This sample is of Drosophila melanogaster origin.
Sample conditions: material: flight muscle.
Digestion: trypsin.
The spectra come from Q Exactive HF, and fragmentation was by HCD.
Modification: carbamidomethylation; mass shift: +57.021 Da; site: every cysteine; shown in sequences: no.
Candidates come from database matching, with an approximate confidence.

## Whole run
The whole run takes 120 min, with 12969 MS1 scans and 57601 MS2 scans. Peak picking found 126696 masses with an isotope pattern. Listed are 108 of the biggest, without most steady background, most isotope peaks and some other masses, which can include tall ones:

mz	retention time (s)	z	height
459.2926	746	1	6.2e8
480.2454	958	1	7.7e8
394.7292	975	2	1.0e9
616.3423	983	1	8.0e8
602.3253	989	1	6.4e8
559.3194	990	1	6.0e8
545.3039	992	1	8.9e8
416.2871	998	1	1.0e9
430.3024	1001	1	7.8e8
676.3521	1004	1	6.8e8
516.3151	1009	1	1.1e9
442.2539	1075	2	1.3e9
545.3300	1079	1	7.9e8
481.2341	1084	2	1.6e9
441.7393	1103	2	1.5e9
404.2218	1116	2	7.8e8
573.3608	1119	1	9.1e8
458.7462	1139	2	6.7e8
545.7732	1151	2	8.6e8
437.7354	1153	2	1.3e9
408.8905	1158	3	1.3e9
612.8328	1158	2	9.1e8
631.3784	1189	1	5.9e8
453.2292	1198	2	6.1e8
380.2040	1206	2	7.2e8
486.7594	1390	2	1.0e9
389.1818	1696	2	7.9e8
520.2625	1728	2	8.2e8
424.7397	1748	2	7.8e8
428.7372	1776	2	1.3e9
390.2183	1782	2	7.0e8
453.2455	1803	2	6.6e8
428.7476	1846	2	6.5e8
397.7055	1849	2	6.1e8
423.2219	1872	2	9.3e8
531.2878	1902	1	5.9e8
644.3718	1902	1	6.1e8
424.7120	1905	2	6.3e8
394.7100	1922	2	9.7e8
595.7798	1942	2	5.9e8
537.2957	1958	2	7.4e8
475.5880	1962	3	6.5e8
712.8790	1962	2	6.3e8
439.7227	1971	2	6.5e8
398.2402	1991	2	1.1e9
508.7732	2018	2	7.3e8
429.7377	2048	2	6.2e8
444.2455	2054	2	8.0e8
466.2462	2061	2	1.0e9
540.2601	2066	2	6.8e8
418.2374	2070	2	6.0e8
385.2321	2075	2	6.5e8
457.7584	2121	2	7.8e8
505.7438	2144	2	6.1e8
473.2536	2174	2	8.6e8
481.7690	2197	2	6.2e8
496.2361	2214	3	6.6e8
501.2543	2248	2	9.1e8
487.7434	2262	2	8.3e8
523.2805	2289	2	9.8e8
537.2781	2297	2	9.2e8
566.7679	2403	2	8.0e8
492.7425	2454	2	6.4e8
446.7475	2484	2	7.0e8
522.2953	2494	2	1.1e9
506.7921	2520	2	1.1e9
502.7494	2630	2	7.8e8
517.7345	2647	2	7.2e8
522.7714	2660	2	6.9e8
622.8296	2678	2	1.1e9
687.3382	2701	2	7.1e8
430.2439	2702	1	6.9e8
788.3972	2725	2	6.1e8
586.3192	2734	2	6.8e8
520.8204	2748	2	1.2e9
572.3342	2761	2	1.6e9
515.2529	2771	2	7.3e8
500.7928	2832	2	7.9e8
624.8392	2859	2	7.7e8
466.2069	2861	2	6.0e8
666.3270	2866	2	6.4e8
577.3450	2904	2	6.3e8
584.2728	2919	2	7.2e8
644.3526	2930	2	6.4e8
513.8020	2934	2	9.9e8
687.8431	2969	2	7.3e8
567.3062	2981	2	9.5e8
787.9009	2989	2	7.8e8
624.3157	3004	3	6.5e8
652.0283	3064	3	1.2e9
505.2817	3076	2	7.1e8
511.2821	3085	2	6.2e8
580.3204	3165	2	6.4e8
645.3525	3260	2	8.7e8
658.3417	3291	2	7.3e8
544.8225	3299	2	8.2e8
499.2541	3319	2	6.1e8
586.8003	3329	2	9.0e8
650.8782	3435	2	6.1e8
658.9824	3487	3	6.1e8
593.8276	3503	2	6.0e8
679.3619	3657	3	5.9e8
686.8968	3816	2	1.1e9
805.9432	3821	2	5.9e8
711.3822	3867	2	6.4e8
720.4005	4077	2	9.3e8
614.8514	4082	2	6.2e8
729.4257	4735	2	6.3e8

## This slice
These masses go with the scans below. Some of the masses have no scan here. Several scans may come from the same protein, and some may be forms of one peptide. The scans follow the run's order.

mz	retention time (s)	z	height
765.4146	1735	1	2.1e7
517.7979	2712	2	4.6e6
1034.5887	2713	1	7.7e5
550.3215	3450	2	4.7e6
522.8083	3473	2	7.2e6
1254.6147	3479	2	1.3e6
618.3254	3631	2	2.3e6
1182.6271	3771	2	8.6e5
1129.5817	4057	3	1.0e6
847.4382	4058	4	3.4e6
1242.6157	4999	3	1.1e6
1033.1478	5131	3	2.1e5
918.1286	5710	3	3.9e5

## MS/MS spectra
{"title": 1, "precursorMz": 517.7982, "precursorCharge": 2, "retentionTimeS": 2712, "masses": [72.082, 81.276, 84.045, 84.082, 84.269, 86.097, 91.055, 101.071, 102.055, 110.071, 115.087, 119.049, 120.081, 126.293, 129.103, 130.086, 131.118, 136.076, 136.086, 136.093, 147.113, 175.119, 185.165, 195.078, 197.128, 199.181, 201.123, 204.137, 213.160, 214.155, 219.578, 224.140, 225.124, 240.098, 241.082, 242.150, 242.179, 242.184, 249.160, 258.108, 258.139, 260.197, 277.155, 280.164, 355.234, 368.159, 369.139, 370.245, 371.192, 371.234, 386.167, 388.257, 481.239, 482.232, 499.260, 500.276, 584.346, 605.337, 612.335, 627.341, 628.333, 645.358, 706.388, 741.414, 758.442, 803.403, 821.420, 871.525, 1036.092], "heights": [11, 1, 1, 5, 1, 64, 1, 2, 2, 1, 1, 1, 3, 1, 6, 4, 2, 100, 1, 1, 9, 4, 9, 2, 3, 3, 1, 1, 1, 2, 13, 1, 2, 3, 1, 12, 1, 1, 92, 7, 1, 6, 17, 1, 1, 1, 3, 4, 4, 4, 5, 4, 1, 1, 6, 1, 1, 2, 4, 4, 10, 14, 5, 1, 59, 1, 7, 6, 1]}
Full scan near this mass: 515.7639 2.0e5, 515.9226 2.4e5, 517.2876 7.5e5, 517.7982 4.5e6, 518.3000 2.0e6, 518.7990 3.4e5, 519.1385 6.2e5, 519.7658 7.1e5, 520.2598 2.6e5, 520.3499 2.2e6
Identified fragments: 147.11 [y1], 260.20 [y2], 388.26 [y3], 645.36 [y5], 758.44 [y6], 871.53 [y7], 277.16 [b2], 129.10 [y1-H2O], 130.09 [y1-NH3], 370.25 [y3-H2O], 371.23 [y3-NH3], 500.28 [y4-NH3], 627.34 [y5-H2O], 628.33 [y5-NH3], 741.41 [y6-NH3], 249.16 [a2], 214.16 [LQ-CO internal], 240.10 [QE-H2O internal], 242.15 [LQ internal], 258.11 [QE internal], 355.23 [ILQ internal], 368.16 [QEQ-H2O internal], 371.19 [LQE internal], 386.17 [QEQ internal], 84.05 [imm(E-H2O)], 84.08 [imm(K-NH3)], 86.10 [imm(L/I)], 101.07 [imm(Q)], 102.06 [imm(E)], 136.08 [imm(Y)]
Match: YILQEQLK (99%)
Protein: Lon protease homolog, mitochondrial (Lon, Q7KUT2)

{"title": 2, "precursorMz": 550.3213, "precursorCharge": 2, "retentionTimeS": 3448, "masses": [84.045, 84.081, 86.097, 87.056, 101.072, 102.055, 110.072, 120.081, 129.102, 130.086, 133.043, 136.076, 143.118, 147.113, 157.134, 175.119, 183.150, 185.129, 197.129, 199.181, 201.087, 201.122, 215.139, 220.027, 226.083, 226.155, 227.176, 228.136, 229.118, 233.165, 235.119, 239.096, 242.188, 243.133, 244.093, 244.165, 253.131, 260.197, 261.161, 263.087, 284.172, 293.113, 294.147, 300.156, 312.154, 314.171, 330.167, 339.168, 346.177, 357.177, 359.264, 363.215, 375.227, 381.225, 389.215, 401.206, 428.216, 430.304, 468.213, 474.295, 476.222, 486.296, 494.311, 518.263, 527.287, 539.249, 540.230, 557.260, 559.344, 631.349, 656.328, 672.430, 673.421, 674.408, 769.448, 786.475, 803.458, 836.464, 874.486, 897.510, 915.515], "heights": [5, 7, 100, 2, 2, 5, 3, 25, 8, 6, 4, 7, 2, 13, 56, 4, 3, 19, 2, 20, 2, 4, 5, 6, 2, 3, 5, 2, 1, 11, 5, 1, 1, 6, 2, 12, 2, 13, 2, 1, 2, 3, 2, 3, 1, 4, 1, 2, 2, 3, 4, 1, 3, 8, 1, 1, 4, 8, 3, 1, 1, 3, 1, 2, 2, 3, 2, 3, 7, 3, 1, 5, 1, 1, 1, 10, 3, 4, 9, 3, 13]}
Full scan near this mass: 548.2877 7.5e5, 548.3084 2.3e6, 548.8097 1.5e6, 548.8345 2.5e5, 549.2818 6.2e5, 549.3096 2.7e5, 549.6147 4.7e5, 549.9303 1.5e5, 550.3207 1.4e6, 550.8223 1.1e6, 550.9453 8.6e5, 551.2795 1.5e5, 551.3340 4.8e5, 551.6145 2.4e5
Identified fragments: 147.11 [y1], 260.20 [y2], 359.26 [y3], 430.30 [y4], 559.34 [y5], 672.43 [y6], 786.48 [y7], 915.52 [y8], 185.13 [b2], 314.17 [b3], 428.22 [b4], 129.10 [y1-H2O], 130.09 [y1-NH3], 242.19 [y2-H2O], 769.45 [y7-NH3], 897.51 [y8-H2O], 157.13 [a2], 201.09 [EA internal], 215.14 [LE-CO internal], 226.08 [EN-H2O internal], 228.14 [NL internal], 243.13 [LE internal], 244.09 [EN internal], 300.16 [EAV internal], 339.17 [LEN-H2O internal], 357.18 [LEN internal], 84.05 [imm(E-H2O)], 84.08 [imm(K-NH3)], 86.10 [imm(L/I)], 87.06 [imm(N)], 102.06 [imm(E)]
Match: ALENLEAVLK (99%)
Protein: RutC family protein UK114 (UK114, Q9V3W0)

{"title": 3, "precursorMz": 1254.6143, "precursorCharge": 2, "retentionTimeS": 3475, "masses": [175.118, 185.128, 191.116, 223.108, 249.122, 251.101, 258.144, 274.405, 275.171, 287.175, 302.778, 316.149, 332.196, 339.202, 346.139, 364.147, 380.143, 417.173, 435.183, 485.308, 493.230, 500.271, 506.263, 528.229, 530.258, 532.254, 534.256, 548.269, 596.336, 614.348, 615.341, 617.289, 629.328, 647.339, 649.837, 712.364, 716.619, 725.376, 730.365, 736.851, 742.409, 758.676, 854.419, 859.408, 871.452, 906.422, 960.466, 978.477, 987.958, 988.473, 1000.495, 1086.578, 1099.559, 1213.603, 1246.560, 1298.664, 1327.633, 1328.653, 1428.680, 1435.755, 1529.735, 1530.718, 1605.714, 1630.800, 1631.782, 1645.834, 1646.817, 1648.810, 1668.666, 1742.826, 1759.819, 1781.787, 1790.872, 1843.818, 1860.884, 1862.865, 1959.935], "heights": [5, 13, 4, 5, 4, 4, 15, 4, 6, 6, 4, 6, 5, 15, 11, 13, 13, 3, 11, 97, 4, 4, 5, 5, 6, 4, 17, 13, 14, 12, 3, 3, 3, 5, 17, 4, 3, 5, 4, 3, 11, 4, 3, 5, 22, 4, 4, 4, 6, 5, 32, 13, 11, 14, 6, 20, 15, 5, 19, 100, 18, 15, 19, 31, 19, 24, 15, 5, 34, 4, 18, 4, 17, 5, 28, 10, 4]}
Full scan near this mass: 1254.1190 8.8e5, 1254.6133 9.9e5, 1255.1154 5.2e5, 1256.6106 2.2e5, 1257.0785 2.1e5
Identified fragments: 275.17 [y2], 485.31 [y4], 614.35 [y5], 742.41 [y6], 871.45 [y7], 1000.50 [y8], 1099.56 [y9], 1213.60 [y10], 1327.63 [y11], 1428.68 [y12], 1529.74 [y13], 1630.80 [y14], 1759.82 [y15], 1860.88 [y16], 1959.94 [y17], 185.13 [b2], 332.20 [b3], 548.27 [b5], 647.34 [b6], 978.48 [b9], 258.14 [y2-NH3], 596.34 [y5-H2O], 725.38 [y6-NH3], 854.42 [y7-NH3], 1742.83 [y15-NH3], 530.26 [b5-H2O], 629.33 [b6-H2O], 859.41 [b8-H2O], 960.47 [b9-H2O], 249.12 [FT internal], 316.15 [TDV internal], 339.20 [PLQ internal], 346.14 [FTD-H2O internal], 364.15 [FTD internal], 435.18 [AFTD internal]
Match: IAFTDVTETTTNNVEEQEPLQK via the M+1 peak (99%)
Protein: Lon protease homolog, mitochondrial (Lon, Q7KUT2)

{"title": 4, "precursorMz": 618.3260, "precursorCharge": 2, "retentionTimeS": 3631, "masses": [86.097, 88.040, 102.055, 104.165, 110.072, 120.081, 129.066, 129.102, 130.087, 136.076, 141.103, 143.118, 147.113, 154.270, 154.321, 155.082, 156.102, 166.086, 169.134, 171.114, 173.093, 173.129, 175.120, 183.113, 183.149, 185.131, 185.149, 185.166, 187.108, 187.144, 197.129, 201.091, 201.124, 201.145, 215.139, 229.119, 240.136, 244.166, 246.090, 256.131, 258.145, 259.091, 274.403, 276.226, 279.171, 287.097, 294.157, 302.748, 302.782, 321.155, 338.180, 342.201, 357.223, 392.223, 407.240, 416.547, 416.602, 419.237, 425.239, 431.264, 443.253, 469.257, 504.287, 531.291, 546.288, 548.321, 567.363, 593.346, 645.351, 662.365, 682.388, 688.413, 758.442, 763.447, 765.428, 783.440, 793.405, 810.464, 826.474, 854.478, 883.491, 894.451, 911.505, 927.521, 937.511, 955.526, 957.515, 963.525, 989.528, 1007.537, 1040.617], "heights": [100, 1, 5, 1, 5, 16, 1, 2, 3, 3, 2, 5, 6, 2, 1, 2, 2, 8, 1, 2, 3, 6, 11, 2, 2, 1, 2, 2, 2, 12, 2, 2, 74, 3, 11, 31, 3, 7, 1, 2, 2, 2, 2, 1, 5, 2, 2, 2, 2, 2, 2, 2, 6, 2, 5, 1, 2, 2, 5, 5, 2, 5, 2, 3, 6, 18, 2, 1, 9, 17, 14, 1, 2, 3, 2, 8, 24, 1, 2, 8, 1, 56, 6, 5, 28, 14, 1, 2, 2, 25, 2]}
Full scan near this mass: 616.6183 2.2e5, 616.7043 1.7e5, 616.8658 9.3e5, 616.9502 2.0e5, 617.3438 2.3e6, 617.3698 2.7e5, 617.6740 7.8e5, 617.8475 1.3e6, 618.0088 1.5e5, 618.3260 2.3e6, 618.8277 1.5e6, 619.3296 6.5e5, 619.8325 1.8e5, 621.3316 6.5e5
Identified fragments: 175.12 [y1], 338.18 [y2], 548.32 [y4], 662.37 [y5], 793.41 [y6], 894.45 [y7], 1007.54 [y8], 229.12 [b2], 342.20 [b3], 443.25 [b4], 321.16 [y2-NH3], 531.29 [y4-NH3], 989.53 [y8-H2O], 425.24 [b4-H2O], 88.04 [a1], 201.12 [a2], 187.14 [IT-CO internal], 197.13 [IT-H2O internal], 215.14 [IT internal], 246.09 [MN internal], 86.10 [imm(L/I)], 136.08 [imm(Y)]
Match: DIITMNPLYR (99%)
Protein: Lon protease homolog, mitochondrial (Lon, Q7KUT2)
Another precursor seems to contribute: GVHLVSIGAEEIVDGNLK [z=3] - 147.11 [y1], 294.16 [b3], 407.24 [b4], 431.26 [y4], 546.29 [y5], 593.35 [b6], 758.44 [y7], 763.45 [b8], 963.53 [b10]

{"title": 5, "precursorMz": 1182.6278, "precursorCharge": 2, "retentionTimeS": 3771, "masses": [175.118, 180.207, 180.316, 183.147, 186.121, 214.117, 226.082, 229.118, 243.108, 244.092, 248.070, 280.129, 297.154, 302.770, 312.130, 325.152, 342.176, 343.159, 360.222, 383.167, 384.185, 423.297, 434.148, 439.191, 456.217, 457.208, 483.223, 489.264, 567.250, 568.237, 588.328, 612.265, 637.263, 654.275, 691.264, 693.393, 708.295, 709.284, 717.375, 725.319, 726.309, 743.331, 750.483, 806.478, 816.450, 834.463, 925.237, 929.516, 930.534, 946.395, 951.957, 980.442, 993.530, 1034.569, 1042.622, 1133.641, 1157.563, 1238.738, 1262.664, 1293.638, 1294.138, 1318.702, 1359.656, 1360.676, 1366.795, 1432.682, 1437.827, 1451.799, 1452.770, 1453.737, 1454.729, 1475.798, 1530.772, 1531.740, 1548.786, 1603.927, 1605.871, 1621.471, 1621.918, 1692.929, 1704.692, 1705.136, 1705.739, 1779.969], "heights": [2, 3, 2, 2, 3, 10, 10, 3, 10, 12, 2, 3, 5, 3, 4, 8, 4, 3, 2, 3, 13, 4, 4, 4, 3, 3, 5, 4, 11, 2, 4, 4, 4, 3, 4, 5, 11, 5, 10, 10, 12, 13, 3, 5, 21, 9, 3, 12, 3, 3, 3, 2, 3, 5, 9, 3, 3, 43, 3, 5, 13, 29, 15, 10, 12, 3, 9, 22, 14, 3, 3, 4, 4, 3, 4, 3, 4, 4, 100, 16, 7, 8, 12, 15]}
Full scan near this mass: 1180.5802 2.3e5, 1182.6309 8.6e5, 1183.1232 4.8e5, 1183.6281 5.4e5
Identified fragments: 360.22 [y3], 489.26 [y4], 588.33 [y5], 717.38 [y6], 816.45 [y7], 929.52 [y8], 1042.62 [y9], 1238.74 [y11], 1366.80 [y12], 1437.83 [y13], 1621.92 [y15], 1692.93 [y16], 1779.97 [y17], 244.09 [b2], 343.16 [b3], 457.21 [b4], 743.33 [b7], 1548.79 [b15], 1603.93 [y15-H2O], 226.08 [b2-H2O], 325.15 [b3-H2O], 439.19 [b4-H2O], 567.25 [b5-H2O], 568.24 [b5-NH3], 654.28 [b6-H2O], 725.32 [b7-H2O], 726.31 [b7-NH3], 980.44 [b10-H2O], 1530.77 [b15-H2O], 186.12 [NV-CO internal], 214.12 [NV internal], 229.12 [VE internal], 243.11 [NQ internal], 297.15 [AQP internal], 342.18 [VNQ internal], 384.19 [QSAP internal], 423.30 [PVLI internal], 456.22 [NVNQ internal]
Match: ENVNQSAPSAQPVLIVEVENVK (99%)
Protein: Lon protease homolog, mitochondrial (Lon, Q7KUT2)

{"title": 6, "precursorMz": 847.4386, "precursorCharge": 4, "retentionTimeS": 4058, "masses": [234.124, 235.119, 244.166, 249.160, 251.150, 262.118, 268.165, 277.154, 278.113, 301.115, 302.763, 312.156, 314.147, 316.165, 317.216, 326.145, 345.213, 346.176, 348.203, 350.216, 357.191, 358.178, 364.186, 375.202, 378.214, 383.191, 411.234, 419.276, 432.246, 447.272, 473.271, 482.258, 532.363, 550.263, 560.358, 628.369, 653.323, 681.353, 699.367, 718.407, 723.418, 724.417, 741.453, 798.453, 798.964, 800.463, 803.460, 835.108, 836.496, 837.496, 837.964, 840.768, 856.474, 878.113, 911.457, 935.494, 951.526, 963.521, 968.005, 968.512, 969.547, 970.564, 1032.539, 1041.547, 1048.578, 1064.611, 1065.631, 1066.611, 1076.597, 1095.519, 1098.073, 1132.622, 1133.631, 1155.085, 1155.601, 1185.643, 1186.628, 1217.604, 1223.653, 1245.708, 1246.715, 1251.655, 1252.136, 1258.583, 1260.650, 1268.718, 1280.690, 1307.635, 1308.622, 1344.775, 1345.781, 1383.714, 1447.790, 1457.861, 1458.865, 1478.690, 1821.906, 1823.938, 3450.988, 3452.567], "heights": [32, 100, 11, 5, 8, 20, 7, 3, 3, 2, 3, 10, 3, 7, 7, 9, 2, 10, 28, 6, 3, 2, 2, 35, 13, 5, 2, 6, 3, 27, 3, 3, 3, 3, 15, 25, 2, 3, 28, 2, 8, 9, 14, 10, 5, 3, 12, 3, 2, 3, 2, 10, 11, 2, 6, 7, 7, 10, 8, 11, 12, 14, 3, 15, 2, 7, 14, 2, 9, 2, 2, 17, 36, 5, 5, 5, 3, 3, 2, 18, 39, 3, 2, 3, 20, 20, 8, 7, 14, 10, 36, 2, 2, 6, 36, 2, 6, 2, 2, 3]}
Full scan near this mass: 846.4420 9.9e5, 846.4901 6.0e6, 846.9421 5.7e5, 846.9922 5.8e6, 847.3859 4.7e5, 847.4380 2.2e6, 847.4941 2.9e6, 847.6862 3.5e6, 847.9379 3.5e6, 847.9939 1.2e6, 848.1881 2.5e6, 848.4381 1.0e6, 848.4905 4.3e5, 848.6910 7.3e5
Identified fragments: 244.17 [y2], 345.21 [y3], 473.27 [y5], 699.37 [y7], 935.49 [y9], 1048.58 [y10], 1185.64 [y11], 1821.91 [y16], 911.46 [y16++], 968.01 [y17++], 1041.55 [y18++], 1098.07 [y19++], 1155.09 [y20++], 1260.65 [y22++], 840.77 [y22+++], 262.12 [b2], 375.20 [b3], 681.35 [y7-H2O], 1280.69 [y12-H2O], 1032.54 [y18-H2O++], 1251.66 [y22-H2O++], 1252.14 [y22-NH3++], 357.19 [b3-H2O], 358.18 [b3-NH3], 1217.60 [b20-H2O++], 234.12 [a2], 326.15 [PNN internal], 346.18 [LYS-H2O internal], 350.22 [LHV internal], 364.19 [LYS internal], 383.19 [VPEG internal], 447.27 [LHVP internal], 968.51 [y17++ 13C]
Match: NFLYSLEPNNLFLEQEHIHLHVPEGATPK (99%)
Protein: Lon protease homolog, mitochondrial (Lon, Q7KUT2)

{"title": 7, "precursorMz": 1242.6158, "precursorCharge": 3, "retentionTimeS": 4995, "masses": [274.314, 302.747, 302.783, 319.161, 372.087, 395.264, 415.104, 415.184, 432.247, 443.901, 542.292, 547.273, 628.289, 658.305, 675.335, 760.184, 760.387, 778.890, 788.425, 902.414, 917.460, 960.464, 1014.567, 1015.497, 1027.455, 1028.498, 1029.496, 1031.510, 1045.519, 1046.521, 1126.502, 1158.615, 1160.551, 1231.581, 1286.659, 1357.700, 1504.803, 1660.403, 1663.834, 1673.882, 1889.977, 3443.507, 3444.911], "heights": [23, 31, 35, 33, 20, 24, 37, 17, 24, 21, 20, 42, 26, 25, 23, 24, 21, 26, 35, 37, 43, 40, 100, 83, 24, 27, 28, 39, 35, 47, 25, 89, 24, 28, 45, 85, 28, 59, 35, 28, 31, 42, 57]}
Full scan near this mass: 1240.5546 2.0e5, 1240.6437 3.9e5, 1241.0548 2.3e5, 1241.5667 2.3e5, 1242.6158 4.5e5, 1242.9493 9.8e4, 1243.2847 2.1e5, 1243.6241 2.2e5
Identified fragments: 319.16 [y3], 432.25 [y4], 547.27 [y5], 675.34 [y6], 788.43 [y7], 917.46 [y8], 1045.52 [y9], 1158.62 [y10], 1286.66 [y11], 1357.70 [y12], 1889.98 [y17], 902.41 [b8], 1015.50 [b9], 1031.51 [b18++], 658.31 [y6-NH3], 1028.50 [y9-NH3], 1029.50 [y9-NH3 13C], 1046.52 [y9 13C]
Match: KTDGEEELITNLNDVYNLGTFAQIQELQDLGDK via the M+2 peak (75%); alternatively KTDGEEELITN[Deamidated]LNDVYNLGTFAQIQELQDLGDK via the M+1 peak (10%)
Protein: Lon protease homolog, mitochondrial (Lon, Q7KUT2)

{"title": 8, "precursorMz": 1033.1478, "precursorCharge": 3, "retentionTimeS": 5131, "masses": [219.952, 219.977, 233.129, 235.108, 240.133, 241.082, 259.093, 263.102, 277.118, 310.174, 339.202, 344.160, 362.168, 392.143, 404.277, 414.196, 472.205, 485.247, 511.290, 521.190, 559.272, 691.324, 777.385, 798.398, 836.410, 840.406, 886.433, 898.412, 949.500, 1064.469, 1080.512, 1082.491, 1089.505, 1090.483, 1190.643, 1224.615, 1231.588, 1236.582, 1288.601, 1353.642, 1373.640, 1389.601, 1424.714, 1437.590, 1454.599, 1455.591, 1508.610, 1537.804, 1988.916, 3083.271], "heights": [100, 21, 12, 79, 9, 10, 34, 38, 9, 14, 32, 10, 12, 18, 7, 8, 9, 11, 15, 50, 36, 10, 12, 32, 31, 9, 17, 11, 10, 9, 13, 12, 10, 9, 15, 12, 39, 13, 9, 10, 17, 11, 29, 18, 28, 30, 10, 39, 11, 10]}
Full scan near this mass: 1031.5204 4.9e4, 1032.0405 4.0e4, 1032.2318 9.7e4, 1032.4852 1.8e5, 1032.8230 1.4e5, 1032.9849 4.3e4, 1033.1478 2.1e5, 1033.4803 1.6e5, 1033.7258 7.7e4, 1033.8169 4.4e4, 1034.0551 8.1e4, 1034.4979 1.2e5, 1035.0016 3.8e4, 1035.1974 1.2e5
Identified fragments: 310.17 [y2], 1089.51 [y9], 1236.58 [y10], 1373.64 [y11], 886.43 [y15++], 1231.59 [y21++], 263.10 [b2], 392.14 [b3], 521.19 [b4], 1988.92 [b17-H2O], 235.11 [a2], 344.16 [PTY-H2O internal], 362.17 [PTY internal], 691.32 [PTYITD internal]
Match: DFEELPTYITDGLEVHFATTYEDVYK via the M+2 peak (90%)
Protein: Lon protease homolog, mitochondrial (Lon, Q7KUT2)

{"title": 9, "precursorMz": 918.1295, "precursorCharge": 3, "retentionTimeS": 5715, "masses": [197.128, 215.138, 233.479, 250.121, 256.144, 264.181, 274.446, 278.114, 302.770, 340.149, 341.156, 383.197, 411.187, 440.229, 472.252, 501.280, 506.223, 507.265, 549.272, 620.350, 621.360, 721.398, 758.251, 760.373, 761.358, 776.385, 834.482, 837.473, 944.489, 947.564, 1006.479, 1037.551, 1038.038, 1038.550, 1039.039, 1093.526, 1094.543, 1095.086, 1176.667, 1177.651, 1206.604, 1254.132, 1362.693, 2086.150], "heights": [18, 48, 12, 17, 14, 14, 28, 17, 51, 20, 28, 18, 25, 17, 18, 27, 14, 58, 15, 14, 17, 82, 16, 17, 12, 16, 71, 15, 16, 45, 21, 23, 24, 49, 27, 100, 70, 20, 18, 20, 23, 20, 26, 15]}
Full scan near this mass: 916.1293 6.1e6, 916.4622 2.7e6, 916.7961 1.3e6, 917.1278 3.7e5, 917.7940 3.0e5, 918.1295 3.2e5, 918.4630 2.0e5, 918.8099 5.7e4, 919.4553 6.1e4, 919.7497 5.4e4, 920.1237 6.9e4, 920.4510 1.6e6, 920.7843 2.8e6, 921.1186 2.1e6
Identified fragments: 549.27 [y4], 776.39 [y6], 1006.48 [y8], 1093.53 [y9], 1206.60 [y10], 1362.69 [y12], 278.11 [b2], 506.22 [b4], 250.12 [a2], 440.23 [PWGV internal]
Match: NYLDWLTSLPWGVISTENLCLEK via the M+1 peak (90%)
Protein: Lon protease homolog, mitochondrial (Lon, Q7KUT2)

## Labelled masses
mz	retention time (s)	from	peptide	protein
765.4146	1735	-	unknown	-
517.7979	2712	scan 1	YILQEQLK	Lon
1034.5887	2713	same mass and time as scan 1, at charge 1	YILQEQLK	Lon
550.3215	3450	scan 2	ALENLEAVLK	UK114
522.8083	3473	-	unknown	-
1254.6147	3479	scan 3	IAFTDVTETTTNNVEEQEPLQK via the M+1 peak	Lon
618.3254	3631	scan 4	DIITMNPLYR	Lon
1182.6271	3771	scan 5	ENVNQSAPSAQPVLIVEVENVK	Lon
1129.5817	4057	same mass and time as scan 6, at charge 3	NFLYSLEPNNLFLEQEHIHLHVPEGATPK	Lon
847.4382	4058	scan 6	NFLYSLEPNNLFLEQEHIHLHVPEGATPK	Lon
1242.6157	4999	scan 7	KTDGEEELITNLNDVYNLGTFAQIQELQDLGDK via the M+2 peak (uncertain)	Lon
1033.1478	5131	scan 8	DFEELPTYITDGLEVHFATTYEDVYK via the M+2 peak	Lon
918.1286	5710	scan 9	NYLDWLTSLPWGVISTENLCLEK via the M+1 peak	Lon

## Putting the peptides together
- Scans 1, 3, 4, 5, 6, 7, 8 and 9: 8 peptides of Lon protease homolog, mitochondrial (Lon, Q7KUT2). These scans cover residues 140-172, 299-320, 343-352, 435-442, 501-523, 866-894 and 962-1009 of its 1024 residues.